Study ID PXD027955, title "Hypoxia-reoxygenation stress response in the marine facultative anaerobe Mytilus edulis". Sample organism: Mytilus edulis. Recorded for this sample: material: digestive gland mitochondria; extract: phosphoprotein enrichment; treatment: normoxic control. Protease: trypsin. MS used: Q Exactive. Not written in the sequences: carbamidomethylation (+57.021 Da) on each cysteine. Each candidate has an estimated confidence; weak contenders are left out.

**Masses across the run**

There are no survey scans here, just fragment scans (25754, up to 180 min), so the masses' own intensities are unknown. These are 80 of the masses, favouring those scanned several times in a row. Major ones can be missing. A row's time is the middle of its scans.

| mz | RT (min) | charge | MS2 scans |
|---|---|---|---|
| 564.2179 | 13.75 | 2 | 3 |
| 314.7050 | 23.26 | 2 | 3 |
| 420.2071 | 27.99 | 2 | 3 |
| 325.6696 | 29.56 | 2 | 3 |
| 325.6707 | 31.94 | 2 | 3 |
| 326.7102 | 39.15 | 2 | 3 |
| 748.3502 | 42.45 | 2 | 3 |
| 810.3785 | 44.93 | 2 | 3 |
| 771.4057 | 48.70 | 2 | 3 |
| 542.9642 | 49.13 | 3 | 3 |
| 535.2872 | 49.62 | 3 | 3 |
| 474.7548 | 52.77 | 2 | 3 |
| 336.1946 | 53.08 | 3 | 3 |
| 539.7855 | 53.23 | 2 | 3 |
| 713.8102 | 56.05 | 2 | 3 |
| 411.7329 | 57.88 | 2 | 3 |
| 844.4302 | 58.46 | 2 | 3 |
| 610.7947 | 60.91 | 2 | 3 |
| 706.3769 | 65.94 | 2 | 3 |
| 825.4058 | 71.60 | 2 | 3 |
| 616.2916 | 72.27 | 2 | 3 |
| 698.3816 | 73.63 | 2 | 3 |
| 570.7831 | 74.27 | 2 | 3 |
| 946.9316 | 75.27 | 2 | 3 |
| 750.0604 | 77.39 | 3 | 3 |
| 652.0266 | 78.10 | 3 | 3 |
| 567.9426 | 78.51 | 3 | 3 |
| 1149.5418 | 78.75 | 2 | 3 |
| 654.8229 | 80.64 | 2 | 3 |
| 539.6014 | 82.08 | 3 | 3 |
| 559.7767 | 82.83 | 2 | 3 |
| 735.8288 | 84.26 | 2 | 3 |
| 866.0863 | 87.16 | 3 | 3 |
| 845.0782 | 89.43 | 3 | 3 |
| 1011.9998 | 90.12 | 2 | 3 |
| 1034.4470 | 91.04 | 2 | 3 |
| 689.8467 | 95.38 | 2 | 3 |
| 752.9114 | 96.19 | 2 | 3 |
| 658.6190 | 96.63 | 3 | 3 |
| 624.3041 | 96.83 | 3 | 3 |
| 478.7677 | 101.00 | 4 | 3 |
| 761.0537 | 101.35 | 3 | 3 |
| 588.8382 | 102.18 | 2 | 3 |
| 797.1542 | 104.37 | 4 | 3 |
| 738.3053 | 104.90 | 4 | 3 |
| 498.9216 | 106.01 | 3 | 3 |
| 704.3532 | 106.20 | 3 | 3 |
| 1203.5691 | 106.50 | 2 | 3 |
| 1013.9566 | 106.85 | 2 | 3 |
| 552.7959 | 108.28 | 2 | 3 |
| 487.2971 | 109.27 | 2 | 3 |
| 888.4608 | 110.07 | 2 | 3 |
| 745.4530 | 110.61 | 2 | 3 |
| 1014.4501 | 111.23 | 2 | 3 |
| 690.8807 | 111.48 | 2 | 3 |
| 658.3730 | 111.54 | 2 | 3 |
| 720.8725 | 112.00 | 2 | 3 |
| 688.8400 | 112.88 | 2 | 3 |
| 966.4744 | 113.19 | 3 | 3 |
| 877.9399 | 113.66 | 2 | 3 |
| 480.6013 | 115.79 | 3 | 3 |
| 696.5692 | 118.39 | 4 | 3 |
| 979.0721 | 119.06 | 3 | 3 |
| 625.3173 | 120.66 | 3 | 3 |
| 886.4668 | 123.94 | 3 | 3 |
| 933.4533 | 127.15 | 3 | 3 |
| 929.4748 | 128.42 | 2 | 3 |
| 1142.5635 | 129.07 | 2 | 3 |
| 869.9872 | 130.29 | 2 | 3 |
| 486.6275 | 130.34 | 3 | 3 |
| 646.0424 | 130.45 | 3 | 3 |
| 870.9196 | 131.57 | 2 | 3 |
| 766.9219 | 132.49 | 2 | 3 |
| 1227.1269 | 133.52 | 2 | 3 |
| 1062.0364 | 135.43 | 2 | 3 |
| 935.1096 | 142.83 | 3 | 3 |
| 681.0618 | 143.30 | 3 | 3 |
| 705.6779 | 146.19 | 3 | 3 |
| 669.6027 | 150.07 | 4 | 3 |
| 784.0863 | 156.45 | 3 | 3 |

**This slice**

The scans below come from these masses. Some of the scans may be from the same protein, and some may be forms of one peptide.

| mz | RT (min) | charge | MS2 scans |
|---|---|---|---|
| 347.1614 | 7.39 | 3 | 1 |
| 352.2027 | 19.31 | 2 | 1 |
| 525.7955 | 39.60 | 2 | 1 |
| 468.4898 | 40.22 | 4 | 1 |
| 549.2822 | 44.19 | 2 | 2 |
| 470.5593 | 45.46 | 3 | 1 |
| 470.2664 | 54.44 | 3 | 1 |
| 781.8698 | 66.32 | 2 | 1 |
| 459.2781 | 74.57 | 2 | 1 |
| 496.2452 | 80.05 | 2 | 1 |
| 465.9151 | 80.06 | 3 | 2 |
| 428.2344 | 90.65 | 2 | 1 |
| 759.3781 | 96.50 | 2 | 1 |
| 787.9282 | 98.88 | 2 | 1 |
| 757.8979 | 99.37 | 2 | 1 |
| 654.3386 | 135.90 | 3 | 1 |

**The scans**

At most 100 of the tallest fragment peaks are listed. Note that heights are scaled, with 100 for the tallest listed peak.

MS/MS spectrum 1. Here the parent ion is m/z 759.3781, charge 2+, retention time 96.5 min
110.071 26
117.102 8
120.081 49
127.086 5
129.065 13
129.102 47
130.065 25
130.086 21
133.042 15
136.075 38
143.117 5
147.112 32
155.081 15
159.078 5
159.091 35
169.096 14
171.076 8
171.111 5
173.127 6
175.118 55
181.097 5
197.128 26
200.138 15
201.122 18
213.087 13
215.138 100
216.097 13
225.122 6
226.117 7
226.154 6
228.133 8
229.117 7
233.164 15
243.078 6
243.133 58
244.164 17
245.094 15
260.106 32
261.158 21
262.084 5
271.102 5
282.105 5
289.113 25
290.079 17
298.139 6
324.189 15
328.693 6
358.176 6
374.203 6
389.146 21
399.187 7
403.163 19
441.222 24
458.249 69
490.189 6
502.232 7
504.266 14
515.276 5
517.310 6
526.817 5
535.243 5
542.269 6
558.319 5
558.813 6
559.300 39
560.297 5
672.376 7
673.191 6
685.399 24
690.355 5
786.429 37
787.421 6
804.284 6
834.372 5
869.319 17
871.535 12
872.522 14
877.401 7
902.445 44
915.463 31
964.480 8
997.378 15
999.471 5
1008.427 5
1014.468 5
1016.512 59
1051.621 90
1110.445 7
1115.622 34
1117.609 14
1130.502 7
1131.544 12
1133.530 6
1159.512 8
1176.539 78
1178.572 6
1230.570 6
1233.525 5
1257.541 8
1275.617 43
Proposed sequence: EIVCTENLTPWR (0.99)
From: PIGT (MEDL_1361, A0A8S3PQI4)
Assigned peaks: [(215.138, "a(2)"), (1176.539, "y(9)"), (458.249, "y(3)"), (1016.512, "y(8)"), (243.133, "b(2)"), (175.118, "y(1)"), (1275.617, "y(10)"), (559.300, "y(4)"), (786.429, "y(6)"), (159.091, "imm. W"), (915.463, "y(7)"), (441.222, "y(3)-NH3"), (133.042, "imm. C(cam)"), (324.189, "b(3)-H2O"), (1159.512, "y(9)-NH3"), (672.376, "y(5)"), (502.232, "b(4)"), (225.122, "b(2)-H2O"), (542.269, "y(4)-NH3")]

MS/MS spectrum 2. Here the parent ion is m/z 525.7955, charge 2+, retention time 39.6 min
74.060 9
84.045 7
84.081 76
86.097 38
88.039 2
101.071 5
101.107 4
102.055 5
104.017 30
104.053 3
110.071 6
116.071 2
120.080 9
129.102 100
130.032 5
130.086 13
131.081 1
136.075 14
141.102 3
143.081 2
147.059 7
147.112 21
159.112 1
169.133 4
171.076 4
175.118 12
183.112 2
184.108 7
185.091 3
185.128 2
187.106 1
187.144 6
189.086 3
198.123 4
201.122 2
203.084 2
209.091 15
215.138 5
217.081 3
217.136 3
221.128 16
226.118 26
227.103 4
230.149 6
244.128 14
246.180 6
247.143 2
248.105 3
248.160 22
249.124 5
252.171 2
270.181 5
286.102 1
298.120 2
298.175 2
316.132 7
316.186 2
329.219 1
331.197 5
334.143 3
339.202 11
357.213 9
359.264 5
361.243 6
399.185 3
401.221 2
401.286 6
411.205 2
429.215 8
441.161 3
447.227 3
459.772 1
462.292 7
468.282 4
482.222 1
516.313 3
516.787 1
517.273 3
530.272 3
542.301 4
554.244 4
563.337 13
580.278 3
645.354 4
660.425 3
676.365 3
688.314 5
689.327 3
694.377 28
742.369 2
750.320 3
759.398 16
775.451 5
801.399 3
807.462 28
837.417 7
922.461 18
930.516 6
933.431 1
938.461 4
Proposed sequence: DKLMTTITK (0.99)
From: 1-phosphatidylinositol-5-phosphate 4-kinase (MEDL_59302, A0A8S3UTM7)
Assigned peaks: [(129.102, "y(1)-H2O"), (84.081, "imm. K-NH3"), (86.097, "imm. L/I"), (694.377, "y(6)"), (807.462, "y(7)"), (226.118, "b(2)-H2O"), (248.160, "y(2)"), (147.112, "y(1)"), (244.128, "b(2)"), (130.086, "y(1)-NH3"), (563.337, "y(5)"), (339.202, "b(3)-H2O"), (357.213, "b(3)"), (74.060, "imm. T"), (462.292, "y(4)"), (316.132, "internal MTT-H2O"), (230.149, "y(2)-H2O"), (361.243, "y(3)"), (227.103, "b(2)-NH3"), (468.282, "y(8)++"), (101.107, "imm. K"), (447.227, "internal LMTT"), (334.143, "internal MTT"), (104.053, "imm. M"), (676.365, "y(6)-H2O"), (88.039, "a(1)"), (298.175, "internal TTI-H2O"), (316.186, "internal TTI"), (516.787, "prec-H2O++"), (329.219, "a(3)"), (459.772, "y(8)-NH3++")]

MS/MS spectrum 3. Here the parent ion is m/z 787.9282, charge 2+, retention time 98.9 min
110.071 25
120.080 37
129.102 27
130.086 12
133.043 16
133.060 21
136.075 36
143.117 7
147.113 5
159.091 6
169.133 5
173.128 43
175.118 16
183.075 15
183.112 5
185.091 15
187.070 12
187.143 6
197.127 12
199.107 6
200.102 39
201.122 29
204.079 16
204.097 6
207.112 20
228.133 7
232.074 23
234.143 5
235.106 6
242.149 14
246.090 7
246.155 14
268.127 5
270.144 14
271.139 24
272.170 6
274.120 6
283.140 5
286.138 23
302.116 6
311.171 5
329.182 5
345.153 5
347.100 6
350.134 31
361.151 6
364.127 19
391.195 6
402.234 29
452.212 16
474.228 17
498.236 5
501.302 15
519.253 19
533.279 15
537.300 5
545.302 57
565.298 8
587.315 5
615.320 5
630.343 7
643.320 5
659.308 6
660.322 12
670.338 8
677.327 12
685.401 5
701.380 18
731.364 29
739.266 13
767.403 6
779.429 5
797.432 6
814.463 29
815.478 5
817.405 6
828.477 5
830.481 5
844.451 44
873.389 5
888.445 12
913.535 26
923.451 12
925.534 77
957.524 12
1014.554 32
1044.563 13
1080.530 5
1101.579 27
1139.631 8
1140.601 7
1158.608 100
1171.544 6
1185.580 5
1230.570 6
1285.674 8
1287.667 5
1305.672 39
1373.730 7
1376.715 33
Proposed sequence: TTTLNMVIAEVGPTK (0.99)
From: ABCA5 (MEDL_57467, A0A8S3UP62)
Assigned peaks: [(1158.608, "y(11)"), (814.463, "y(8)"), (402.234, "y(4)"), (129.102, "y(1)-H2O"), (913.535, "y(9)"), (286.138, "b(3)-H2O"), (701.380, "y(7)"), (185.091, "b(2)-H2O"), (501.302, "y(5)"), (1044.563, "y(10)"), (130.086, "y(1)-NH3"), (1140.601, "y(11)-H2O"), (630.343, "y(6)"), (797.432, "y(8)-NH3"), (147.113, "y(1)")]
Apparently also in the isolation window: AQAFGSGLIADGLEAR (2+, m/z 788.41): y(1) 175.118, b(2) 200.102, y(2) 246.155, b(3) 271.139, y(5) 545.302, y(7) 731.364, y(8) 844.451, y(10) 1014.554, y(11) 1101.579, y(13) 1305.672, y(14) 1376.715

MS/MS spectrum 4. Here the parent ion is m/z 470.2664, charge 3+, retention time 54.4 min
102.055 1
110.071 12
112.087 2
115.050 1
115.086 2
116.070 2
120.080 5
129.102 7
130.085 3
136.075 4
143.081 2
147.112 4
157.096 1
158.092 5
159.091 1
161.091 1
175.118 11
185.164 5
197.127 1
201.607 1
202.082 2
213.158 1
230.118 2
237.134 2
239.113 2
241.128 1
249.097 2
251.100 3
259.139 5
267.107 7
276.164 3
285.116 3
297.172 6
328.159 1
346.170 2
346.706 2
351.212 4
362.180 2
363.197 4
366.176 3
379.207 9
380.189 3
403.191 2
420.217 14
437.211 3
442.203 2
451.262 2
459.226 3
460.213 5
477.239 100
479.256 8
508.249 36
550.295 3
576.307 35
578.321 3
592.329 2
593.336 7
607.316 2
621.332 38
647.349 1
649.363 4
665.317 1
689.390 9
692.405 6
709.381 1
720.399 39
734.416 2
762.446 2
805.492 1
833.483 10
Proposed sequence: AAVHEIVLVGGSTR (0.99)
From: HSPA1s (MEDL_58909, A0A8S3UNB4)
Assigned peaks: [(477.239, "y(5)"), (720.399, "b(7)"), (621.332, "b(6)"), (508.249, "b(5)"), (576.307, "y(6)"), (420.217, "y(4)"), (110.071, "imm. H"), (175.118, "y(1)"), (833.483, "b(8)"), (689.390, "y(7)"), (379.207, "b(4)"), (479.256, "internal VHEI"), (267.107, "internal HE"), (593.336, "a(6)"), (129.102, "internal VG-CO"), (692.405, "a(7)"), (460.213, "y(5)-NH3"), (259.139, "y(2)-NH3"), (185.164, "internal IV-CO"), (158.092, "y(1)-NH3"), (351.212, "a(4)"), (363.197, "y(3)"), (380.189, "internal HEI"), (366.176, "internal VHE"), (459.226, "y(5)-H2O"), (276.164, "y(2)"), (437.211, "internal AVHE"), (346.170, "y(3)-NH3"), (237.134, "internal VH"), (362.180, "internal HEI-H2O"), (115.086, "a(2)"), (249.097, "internal HE-H2O"), (202.082, "internal GGS"), (239.113, "internal HE-CO"), (112.087, "imm. R-NH3"), (143.081, "b(2)"), (230.118, "y(5)-H2O++"), (403.191, "y(4)-NH3"), (115.050, "internal GG"), (157.096, "internal VG"), (201.607, "y(4)-H2O++"), (213.158, "internal IV"), (102.055, "imm. E"), (805.492, "a(8)")]

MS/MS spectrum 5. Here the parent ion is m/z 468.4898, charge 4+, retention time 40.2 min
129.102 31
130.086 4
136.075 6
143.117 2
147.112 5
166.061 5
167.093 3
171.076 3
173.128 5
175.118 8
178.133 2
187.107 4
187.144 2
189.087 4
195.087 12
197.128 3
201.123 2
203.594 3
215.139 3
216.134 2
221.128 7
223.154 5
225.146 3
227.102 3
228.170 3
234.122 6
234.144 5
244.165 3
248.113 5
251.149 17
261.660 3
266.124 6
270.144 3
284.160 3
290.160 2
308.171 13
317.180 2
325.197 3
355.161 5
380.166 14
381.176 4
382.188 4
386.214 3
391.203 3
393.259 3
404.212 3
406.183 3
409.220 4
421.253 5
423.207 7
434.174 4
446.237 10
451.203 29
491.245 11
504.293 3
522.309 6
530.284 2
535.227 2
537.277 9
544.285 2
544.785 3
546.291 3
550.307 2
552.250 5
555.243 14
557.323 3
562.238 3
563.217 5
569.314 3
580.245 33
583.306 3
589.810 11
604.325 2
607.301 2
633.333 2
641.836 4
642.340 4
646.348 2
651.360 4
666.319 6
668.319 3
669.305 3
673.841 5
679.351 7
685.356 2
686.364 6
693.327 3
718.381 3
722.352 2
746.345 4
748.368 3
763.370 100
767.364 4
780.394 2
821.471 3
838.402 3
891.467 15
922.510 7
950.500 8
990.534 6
Proposed sequence: HGANAEISTVKPEQYAR (0.99)
From: 1-phosphatidylinositol-5-phosphate 4-kinase (MEDL_59302, A0A8S3UTM7)
Assigned peaks: [(763.370, "y(6)"), (580.245, "b(6)"), (451.203, "b(5)"), (891.467, "y(7)"), (380.166, "b(4)"), (195.087, "b(2)"), (589.810, "y(10)++"), (446.237, "y(7)++"), (537.277, "y(4)"), (175.118, "y(1)"), (423.207, "a(5)"), (136.075, "imm. Y"), (990.534, "y(8)"), (666.319, "y(5)"), (266.124, "b(3)"), (173.128, "internal IS-CO"), (552.250, "a(6)"), (248.113, "b(3)-H2O"), (355.161, "internal PEQ"), (563.217, "b(6)-NH3"), (382.188, "y(6)++"), (434.174, "b(5)-NH3"), (746.345, "y(6)-NH3"), (409.220, "y(3)"), (189.087, "internal ST"), (546.291, "y(9)++"), (167.093, "a(2)"), (228.170, "internal VK"), (562.238, "b(6)-H2O"), (171.076, "internal ST-H2O"), (693.327, "b(7)"), (227.102, "internal PE"), (646.348, "y(11)++"), (201.123, "internal IS")]

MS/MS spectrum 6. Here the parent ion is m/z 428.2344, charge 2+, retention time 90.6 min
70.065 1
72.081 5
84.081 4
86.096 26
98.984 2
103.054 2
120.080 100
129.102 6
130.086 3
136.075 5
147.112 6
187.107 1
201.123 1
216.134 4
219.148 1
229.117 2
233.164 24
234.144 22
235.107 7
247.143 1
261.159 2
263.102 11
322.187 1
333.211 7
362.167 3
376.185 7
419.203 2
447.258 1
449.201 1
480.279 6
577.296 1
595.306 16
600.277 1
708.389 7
Proposed sequence: FLDFVSK (0.99)
From: 1-phosphatidylinositol-5-phosphate 4-kinase (MEDL_59302, A0A8S3UTM7)
Assigned peaks: [(120.080, "imm. F"), (86.096, "imm. L/I"), (233.164, "a(2)"), (234.144, "y(2)"), (595.306, "y(5)"), (263.102, "internal DF"), (376.185, "b(3)"), (235.107, "internal DF-CO"), (333.211, "y(3)"), (708.389, "y(6)"), (129.102, "y(1)-H2O"), (480.279, "y(4)"), (147.112, "y(1)"), (72.081, "imm. V"), (216.134, "y(2)-H2O"), (84.081, "imm. K-NH3"), (130.086, "y(1)-NH3"), (362.167, "internal DFV"), (261.159, "b(2)"), (229.117, "internal LD"), (187.107, "internal VS"), (219.148, "internal FV-CO"), (577.296, "y(5)-H2O"), (449.201, "internal DFVS"), (247.143, "internal FV"), (201.123, "internal LD-CO")]

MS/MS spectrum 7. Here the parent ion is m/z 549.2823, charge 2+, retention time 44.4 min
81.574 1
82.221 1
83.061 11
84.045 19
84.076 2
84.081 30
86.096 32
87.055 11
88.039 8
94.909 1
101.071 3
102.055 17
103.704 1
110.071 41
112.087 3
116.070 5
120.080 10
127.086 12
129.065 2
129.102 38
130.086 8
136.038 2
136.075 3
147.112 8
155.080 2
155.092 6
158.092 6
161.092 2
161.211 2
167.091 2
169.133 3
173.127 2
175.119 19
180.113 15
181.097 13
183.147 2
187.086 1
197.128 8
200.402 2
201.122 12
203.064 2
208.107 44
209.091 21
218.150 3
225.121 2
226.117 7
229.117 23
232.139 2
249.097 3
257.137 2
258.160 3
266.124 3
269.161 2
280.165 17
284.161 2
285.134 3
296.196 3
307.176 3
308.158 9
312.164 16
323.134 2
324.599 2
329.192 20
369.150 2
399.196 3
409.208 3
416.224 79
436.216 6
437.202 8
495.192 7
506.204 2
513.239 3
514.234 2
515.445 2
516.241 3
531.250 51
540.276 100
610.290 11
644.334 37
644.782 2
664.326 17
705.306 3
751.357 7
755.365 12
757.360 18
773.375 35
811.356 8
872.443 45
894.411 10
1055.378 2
Proposed sequence: QPVEIDSPGR (0.99)
From: 1-phosphatidylinositol-5-phosphate 4-kinase (MEDL_59302, A0A8S3UTM7)
Assigned peaks: [(540.276, "prec-H2O++"), (416.224, "y(4)"), (531.250, "y(5)"), (872.443, "y(8)"), (208.107, "b(2)-H2O"), (644.334, "y(6)"), (773.375, "y(7)"), (86.096, "imm. L/I"), (229.117, "internal VE"), (209.091, "b(2)-NH3"), (329.192, "y(3)"), (84.045, "imm. E-H2O"), (175.119, "y(1)"), (102.055, "imm. E"), (664.326, "b(6)-H2O"), (312.164, "y(3)-NH3"), (755.365, "y(7)-H2O"), (127.086, "internal PG-CO"), (201.122, "internal VE-CO"), (308.158, "b(3)-NH3"), (88.039, "imm. D"), (437.202, "b(4)-NH3"), (197.128, "internal PV"), (751.357, "b(7)-H2O"), (226.117, "b(2)"), (158.092, "y(1)-NH3"), (436.216, "b(4)-H2O"), (513.239, "y(5)-H2O"), (399.196, "y(4)-NH3"), (112.087, "imm. R-NH3"), (307.176, "b(3)-H2O"), (169.133, "internal PV-CO"), (101.071, "a(1)"), (232.139, "y(2)"), (155.080, "internal PG"), (203.064, "internal DS")]

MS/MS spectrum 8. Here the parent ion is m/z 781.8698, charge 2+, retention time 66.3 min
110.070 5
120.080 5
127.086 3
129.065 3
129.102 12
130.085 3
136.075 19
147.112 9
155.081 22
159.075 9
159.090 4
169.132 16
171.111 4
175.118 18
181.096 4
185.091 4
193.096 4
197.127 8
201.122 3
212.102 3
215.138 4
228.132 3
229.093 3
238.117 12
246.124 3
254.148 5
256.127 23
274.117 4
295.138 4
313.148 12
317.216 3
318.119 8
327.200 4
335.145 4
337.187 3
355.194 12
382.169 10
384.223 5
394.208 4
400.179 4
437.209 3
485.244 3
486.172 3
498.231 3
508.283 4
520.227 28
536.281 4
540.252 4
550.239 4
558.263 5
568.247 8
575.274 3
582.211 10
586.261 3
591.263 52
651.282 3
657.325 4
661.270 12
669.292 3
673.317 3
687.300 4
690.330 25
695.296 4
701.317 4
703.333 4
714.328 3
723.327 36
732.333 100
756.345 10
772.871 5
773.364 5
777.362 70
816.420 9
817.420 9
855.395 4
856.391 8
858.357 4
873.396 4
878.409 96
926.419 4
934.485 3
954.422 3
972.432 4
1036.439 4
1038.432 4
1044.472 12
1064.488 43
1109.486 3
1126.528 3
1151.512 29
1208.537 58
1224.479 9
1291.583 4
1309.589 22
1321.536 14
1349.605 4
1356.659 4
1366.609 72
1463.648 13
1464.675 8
Proposed sequence: VPGTGSWTSVAGQCR (0.99)
From: ABCA5 (MEDL_57467, A0A8S3UP62)
Assigned peaks: [(732.333, "y(14)++"), (878.409, "y(8)"), (1366.609, "y(13)"), (777.362, "y(7)"), (1208.537, "y(11)"), (591.263, "y(5)"), (1064.488, "y(9)"), (723.327, "y(14)-H2O++"), (1151.512, "y(10)"), (520.227, "y(4)"), (690.330, "y(6)"), (256.127, "internal PGT"), (155.081, "internal PG"), (1309.589, "y(12)"), (175.118, "y(1)"), (169.132, "a(2)"), (1463.648, "y(14)"), (313.148, "internal PGTG"), (238.117, "internal PGT-H2O"), (355.194, "b(4)"), (159.075, "internal GT"), (197.127, "b(2)"), (318.119, "y(2)-NH3"), (254.148, "b(3)"), (400.179, "internal PGTGS"), (171.111, "internal VA"), (274.117, "internal SW"), (394.208, "b(5)-H2O"), (327.200, "a(4)"), (855.395, "b(9)-H2O"), (1291.583, "y(12)-H2O"), (159.090, "imm. W"), (873.396, "b(9)"), (335.145, "y(2)"), (228.132, "internal VAG"), (337.187, "b(4)-H2O"), (246.124, "internal SW-CO"), (586.261, "internal PGTGSW"), (129.065, "internal AG"), (127.086, "internal PG-CO")]

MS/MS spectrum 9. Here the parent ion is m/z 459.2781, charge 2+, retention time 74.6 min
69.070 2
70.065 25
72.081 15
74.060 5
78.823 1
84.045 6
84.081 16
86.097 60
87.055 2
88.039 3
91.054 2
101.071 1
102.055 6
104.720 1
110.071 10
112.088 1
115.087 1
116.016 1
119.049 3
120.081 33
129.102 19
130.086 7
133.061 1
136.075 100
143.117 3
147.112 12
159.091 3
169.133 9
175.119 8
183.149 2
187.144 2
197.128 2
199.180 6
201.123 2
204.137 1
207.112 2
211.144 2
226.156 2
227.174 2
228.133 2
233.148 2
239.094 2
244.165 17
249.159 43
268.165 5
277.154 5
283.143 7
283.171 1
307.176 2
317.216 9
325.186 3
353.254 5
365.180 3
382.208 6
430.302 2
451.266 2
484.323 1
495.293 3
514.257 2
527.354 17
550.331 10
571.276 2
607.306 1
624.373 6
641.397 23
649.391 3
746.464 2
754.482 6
Proposed sequence: YINPLGIK (0.99)
From: beta-glucosidase (MEDL_24477, A0A8S3RN05)
Assigned peaks: [(136.075, "imm. Y"), (86.097, "imm. L/I"), (249.159, "a(2)"), (70.065, "imm. P"), (641.397, "y(6)"), (129.102, "y(1)-H2O"), (527.354, "y(5)"), (84.081, "imm. K-NH3"), (147.112, "y(1)"), (317.216, "y(3)"), (130.086, "y(1)-NH3"), (624.373, "y(6)-NH3"), (754.482, "y(7)"), (382.208, "internal NPLG"), (277.154, "b(2)"), (268.165, "internal PLG"), (325.186, "internal INP"), (183.149, "internal PL-CO"), (430.302, "y(4)"), (228.133, "internal IN"), (211.144, "internal PL"), (87.055, "imm. N")]

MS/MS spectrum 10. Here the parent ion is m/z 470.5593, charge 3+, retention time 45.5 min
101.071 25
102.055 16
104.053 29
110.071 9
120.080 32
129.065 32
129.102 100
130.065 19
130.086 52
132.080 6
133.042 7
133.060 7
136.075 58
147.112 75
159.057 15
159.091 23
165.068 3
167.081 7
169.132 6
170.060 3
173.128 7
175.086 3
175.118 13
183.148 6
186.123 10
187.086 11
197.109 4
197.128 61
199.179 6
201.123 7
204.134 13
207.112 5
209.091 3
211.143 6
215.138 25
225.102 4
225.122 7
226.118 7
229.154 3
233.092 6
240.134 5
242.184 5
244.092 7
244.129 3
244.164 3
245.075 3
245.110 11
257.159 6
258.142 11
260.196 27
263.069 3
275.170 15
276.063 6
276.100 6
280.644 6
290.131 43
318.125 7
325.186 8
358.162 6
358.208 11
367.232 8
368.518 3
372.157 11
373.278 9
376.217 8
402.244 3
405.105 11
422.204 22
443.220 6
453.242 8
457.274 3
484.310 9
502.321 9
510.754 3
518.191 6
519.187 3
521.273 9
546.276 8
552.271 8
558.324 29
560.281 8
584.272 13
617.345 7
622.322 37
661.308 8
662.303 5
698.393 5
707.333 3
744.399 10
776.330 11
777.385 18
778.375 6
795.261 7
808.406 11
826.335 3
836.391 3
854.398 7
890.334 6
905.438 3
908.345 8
Proposed sequence: EIM[+15.9949]DKCDEIIK (0.99)
From: HSPA1s (MEDL_58909, A0A8S3UNB4)
Assigned peaks: [(129.102, "y(1)-H2O"), (147.112, "y(1)"), (130.086, "y(1)-NH3"), (104.053, "imm. M"), (260.196, "y(2)"), (215.138, "a(2)"), (777.385, "y(6)"), (102.055, "a(1)"), (584.272, "y(9)++"), (405.105, "internal CDE"), (372.157, "b(3)-H2O"), (484.310, "y(4)-H2O"), (502.321, "y(4)"), (373.278, "y(3)"), (453.242, "y(7)++"), (908.345, "b(7)"), (552.271, "y(9)-CH4SO++"), (225.122, "b(2)-H2O"), (617.345, "y(5)"), (133.042, "imm. C(cam)"), (890.334, "b(7)-H2O"), (518.191, "internal CDEI"), (358.162, "internal DEI"), (242.184, "y(2)-H2O"), (510.754, "y(8)++"), (519.187, "internal DKCD")]

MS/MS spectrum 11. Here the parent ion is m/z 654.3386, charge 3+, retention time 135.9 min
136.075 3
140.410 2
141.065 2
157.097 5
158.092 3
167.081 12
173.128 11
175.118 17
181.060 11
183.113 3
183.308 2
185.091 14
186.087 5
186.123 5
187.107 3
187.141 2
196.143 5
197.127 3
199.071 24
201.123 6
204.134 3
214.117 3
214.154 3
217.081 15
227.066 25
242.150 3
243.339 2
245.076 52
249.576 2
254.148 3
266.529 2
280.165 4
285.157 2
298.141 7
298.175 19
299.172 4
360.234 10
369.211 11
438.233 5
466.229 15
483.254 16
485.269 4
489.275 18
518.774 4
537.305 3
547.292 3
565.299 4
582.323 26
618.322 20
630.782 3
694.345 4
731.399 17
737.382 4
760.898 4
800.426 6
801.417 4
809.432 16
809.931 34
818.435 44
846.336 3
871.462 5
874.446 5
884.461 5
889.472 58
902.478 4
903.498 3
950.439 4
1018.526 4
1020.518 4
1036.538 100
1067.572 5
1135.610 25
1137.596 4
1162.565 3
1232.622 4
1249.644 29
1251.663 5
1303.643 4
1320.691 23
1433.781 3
Proposed sequence: EDVPSLANVFASLEEGKR (0.99)
From: ABCA5 (MEDL_57467, A0A8S3UP62)
Assigned peaks: [(1036.538, "y(9)"), (889.472, "y(8)"), (245.076, "b(2)"), (818.435, "y(7)"), (1249.644, "y(11)"), (582.323, "internal PSLANV"), (1135.610, "y(10)"), (227.066, "b(2)-H2O"), (1320.691, "y(12)"), (618.322, "y(5)"), (298.175, "internal PSL"), (489.275, "y(4)"), (175.118, "y(1)"), (731.399, "y(6)"), (483.254, "internal PSLAN"), (809.432, "y(15)++"), (217.081, "a(2)"), (185.091, "internal PS"), (167.081, "internal PS-H2O"), (173.128, "internal SL-CO"), (369.211, "internal PSLA"), (360.234, "y(3)"), (201.123, "internal SL"), (800.426, "y(7)-H2O"), (871.462, "y(8)-H2O"), (157.097, "internal PS-CO"), (186.087, "internal AN"), (186.123, "internal GK"), (280.165, "internal PSL-H2O"), (694.345, "b(7)-H2O"), (299.172, "internal LAN"), (518.774, "y(9)++"), (801.417, "y(7)-NH3"), (1232.622, "y(11)-NH3"), (1018.526, "y(9)-H2O"), (760.898, "y(14)++"), (1433.781, "y(13)"), (197.127, "internal VP"), (183.113, "internal SL-H2O"), (158.092, "y(1)-NH3"), (214.117, "internal NV"), (285.157, "internal ANV")]

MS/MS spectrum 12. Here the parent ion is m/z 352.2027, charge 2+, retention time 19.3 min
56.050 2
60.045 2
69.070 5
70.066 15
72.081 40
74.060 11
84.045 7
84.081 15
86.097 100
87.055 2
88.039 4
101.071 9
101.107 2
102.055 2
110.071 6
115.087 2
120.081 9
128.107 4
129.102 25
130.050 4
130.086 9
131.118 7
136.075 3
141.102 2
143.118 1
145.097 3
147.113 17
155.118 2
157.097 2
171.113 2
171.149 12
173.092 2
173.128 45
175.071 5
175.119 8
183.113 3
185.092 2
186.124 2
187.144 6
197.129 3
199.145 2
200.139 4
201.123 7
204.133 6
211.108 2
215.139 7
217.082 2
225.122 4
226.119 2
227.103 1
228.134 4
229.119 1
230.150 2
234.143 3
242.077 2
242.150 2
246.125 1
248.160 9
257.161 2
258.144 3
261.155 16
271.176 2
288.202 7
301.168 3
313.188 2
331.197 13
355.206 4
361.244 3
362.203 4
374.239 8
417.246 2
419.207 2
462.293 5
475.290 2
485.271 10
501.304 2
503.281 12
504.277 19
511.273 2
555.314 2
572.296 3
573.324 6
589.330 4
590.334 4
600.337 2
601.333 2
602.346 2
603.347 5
Proposed sequence: TVELGGK (0.99)
From: RAB10 (MEDL_33036, A0A8S3SSB2)
Assigned peaks: [(86.097, "imm. L/I"), (173.128, "a(2)"), (72.081, "imm. V"), (129.102, "y(1)-H2O"), (147.113, "y(1)"), (261.155, "y(3)"), (84.081, "imm. K-NH3"), (503.281, "y(5)"), (74.060, "a(1)"), (485.271, "y(5)-H2O"), (130.086, "y(1)-NH3"), (374.239, "y(4)"), (201.123, "b(2)"), (84.045, "imm. E-H2O"), (204.133, "y(2)"), (228.134, "internal LGG"), (183.113, "b(2)-H2O"), (602.346, "y(6)"), (186.124, "y(2)-H2O"), (102.055, "imm. E"), (171.113, "internal LG"), (211.108, "internal VE-H2O"), (101.107, "imm. K"), (143.118, "internal LG-CO"), (229.119, "internal VE")]

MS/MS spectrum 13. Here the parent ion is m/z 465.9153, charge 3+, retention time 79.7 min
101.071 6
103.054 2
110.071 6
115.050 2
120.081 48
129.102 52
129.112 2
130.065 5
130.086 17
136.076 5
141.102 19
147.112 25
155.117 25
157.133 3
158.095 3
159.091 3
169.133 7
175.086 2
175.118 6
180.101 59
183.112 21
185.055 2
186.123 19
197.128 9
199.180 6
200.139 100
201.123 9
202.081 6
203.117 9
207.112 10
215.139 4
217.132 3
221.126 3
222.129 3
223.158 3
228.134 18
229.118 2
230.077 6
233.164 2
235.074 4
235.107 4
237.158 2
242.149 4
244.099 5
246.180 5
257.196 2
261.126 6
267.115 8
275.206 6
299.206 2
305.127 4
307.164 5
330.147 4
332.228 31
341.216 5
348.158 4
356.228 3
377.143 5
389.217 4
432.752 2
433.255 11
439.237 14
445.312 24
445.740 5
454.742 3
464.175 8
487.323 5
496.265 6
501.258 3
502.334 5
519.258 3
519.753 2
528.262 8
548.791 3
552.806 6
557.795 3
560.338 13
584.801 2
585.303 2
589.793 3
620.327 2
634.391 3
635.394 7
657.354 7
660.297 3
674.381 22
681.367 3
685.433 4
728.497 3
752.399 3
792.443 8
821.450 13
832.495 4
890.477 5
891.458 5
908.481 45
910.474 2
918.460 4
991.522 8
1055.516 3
Proposed sequence: no reliable match

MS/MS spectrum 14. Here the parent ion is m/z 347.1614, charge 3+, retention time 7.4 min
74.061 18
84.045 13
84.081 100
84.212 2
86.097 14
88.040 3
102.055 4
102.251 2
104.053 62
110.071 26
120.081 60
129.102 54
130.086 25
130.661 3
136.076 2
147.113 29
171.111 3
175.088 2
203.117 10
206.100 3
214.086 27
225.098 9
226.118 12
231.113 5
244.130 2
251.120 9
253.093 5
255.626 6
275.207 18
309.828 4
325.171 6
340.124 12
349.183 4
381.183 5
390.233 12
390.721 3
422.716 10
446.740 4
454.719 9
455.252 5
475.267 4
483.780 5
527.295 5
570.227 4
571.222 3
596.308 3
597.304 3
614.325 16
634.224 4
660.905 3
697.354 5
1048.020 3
Proposed sequence: MFM[+15.9949]SHDKK (0.99)
From: 1-phosphatidylinositol-5-phosphate 4-kinase (MEDL_59302, A0A8S3UTM7)
Assigned peaks: [(84.081, "imm. K-NH3"), (104.053, "imm. M"), (120.081, "imm. F"), (129.102, "y(1)-H2O"), (147.113, "y(1)"), (110.071, "imm. H"), (130.086, "y(1)-NH3"), (275.207, "y(2)"), (74.061, "y(1)++"), (614.325, "y(5)"), (340.124, "internal SHD"), (390.233, "y(3)"), (422.716, "y(7)-CH4SO++"), (225.098, "internal SH"), (454.719, "y(7)++"), (251.120, "a(2)"), (253.093, "internal HD"), (527.295, "y(4)"), (381.183, "y(6)++"), (349.183, "y(6)-CH4SO++"), (596.308, "y(5)-H2O"), (597.304, "y(5)-NH3"), (88.040, "imm. D"), (244.130, "internal DK")]

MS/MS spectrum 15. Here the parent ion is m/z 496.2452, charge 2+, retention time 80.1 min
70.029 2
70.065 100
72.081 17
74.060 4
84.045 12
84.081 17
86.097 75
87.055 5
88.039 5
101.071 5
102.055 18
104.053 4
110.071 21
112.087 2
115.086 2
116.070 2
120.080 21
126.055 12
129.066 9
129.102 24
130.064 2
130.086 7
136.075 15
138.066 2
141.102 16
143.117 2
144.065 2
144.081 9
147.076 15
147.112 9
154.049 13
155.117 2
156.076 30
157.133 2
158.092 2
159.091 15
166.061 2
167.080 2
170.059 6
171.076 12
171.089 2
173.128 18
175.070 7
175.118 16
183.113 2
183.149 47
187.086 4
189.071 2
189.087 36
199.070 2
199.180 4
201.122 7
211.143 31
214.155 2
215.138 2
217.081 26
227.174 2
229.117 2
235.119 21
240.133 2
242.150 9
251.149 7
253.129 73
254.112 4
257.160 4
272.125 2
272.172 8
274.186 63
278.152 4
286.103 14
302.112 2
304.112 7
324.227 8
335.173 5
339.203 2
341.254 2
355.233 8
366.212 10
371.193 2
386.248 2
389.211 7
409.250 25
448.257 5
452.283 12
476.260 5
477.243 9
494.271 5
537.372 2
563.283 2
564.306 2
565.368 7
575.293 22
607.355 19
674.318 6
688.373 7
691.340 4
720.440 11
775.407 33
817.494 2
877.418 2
Proposed sequence: SESIWDVR (0.99)
From: beta-glucosidase (MEDL_24477, A0A8S3RN05)
Assigned peaks: [(86.097, "imm. L/I"), (274.186, "y(2)"), (189.087, "a(2)"), (775.407, "y(6)"), (217.081, "b(2)"), (575.293, "y(4)"), (102.055, "imm. E"), (72.081, "imm. V"), (175.118, "y(1)"), (159.091, "imm. W"), (286.103, "b(3)-H2O"), (84.045, "imm. E-H2O"), (304.112, "b(3)"), (389.211, "y(3)"), (688.373, "y(5)"), (88.039, "imm. D"), (257.160, "y(2)-NH3"), (199.070, "b(2)-H2O"), (158.092, "y(1)-NH3"), (112.087, "imm. R-NH3")]

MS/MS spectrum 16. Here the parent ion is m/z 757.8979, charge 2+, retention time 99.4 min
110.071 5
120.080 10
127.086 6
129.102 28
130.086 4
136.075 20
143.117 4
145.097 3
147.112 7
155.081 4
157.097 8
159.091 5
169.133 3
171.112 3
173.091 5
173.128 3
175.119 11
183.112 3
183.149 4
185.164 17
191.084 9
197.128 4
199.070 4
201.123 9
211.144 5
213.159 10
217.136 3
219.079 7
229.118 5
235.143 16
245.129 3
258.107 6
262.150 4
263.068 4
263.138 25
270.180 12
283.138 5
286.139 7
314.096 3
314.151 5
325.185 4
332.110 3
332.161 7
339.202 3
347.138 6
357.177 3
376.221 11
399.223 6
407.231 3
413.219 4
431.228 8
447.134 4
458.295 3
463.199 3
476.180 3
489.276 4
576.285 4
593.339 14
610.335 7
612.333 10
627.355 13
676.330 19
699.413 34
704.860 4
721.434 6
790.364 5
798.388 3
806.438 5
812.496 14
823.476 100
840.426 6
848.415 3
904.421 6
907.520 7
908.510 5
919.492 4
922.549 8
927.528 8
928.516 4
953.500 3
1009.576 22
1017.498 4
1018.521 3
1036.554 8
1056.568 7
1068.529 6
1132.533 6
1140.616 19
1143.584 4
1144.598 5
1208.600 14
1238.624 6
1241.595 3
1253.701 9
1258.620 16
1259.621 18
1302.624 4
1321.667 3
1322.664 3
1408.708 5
Proposed sequence: VLGLDINNPGDM[+15.9949]LK (0.90)
From: ABCA5 (MEDL_57467, A0A8S3UP62)
Assigned peaks: [(129.102, "y(1)-H2O"), (676.330, "y(6)"), (185.164, "a(2)"), (270.180, "b(3)"), (612.333, "y(6)-CH4SO"), (213.159, "b(2)"), (147.112, "y(1)"), (1132.533, "y(10)"), (904.421, "y(8)"), (1068.529, "y(10)-CH4SO"), (1302.624, "y(12)"), (1017.498, "y(9)"), (130.086, "y(1)-NH3"), (919.492, "b(9)-NH3"), (953.500, "y(9)-CH4SO"), (407.231, "y(3)")]

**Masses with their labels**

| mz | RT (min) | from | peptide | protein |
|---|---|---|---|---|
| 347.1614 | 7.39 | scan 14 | MFM[+15.9949]SHDKK | 1-phosphatidylinositol-5-phosphate 4-kinase (A0A8S3UTM7) |
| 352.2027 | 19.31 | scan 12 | TVELGGK | RAB10 (A0A8S3SSB2) |
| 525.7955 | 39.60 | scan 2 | DKLMTTITK | 1-phosphatidylinositol-5-phosphate 4-kinase (A0A8S3UTM7) |
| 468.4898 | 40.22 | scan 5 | HGANAEISTVKPEQYAR | 1-phosphatidylinositol-5-phosphate 4-kinase (A0A8S3UTM7) |
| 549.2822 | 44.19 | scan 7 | QPVEIDSPGR | 1-phosphatidylinositol-5-phosphate 4-kinase (A0A8S3UTM7) |
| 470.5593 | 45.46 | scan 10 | EIM[+15.9949]DKCDEIIK | HSPA1s (A0A8S3UNB4) |
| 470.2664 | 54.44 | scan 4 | AAVHEIVLVGGSTR | HSPA1s (A0A8S3UNB4) |
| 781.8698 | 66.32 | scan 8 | VPGTGSWTSVAGQCR | ABCA5 (A0A8S3UP62) |
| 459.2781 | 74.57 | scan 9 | YINPLGIK | beta-glucosidase (A0A8S3RN05) |
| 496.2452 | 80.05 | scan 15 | SESIWDVR | beta-glucosidase (A0A8S3RN05) |
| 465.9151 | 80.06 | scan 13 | no label | - |
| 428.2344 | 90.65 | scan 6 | FLDFVSK | 1-phosphatidylinositol-5-phosphate 4-kinase (A0A8S3UTM7) |
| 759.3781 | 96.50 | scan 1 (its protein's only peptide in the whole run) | EIVCTENLTPWR | PIGT (A0A8S3PQI4) (rests on one peptide) |
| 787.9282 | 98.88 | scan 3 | TTTLNMVIAEVGPTK | ABCA5 (A0A8S3UP62) |
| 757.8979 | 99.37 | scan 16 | VLGLDINNPGDM[+15.9949]LK | ABCA5 (A0A8S3UP62) |
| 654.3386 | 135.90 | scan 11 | EDVPSLANVFASLEEGKR | ABCA5 (A0A8S3UP62) |

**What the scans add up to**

- Scans 2, 5, 6, 7 and 14: 5 peptides of 1-phosphatidylinositol-5-phosphate 4-kinase (MEDL_59302, A0A8S3UTM7). These scans cover residues 109-118, 123-130, 264-272, 397-413 and 415-421 of its 424 residues.
- Scans 3, 8, 11 and 16: 4 peptides of ABCA5 (MEDL_57467, A0A8S3UP62). These scans cover residues 171-185, 542-555, 1341-1355 and 1573-1590 of its 1639 residues.
- Scans 4 and 10: 2 peptides of HSPA1s (MEDL_58909, A0A8S3UNB4). These scans cover residues 499-512 and 739-749 of its 823 residues.
- Scans 9 and 15: 2 peptides of beta-glucosidase (MEDL_24477, A0A8S3RN05). These scans cover residues 499-506 and 1068-1075 of its 1336 residues.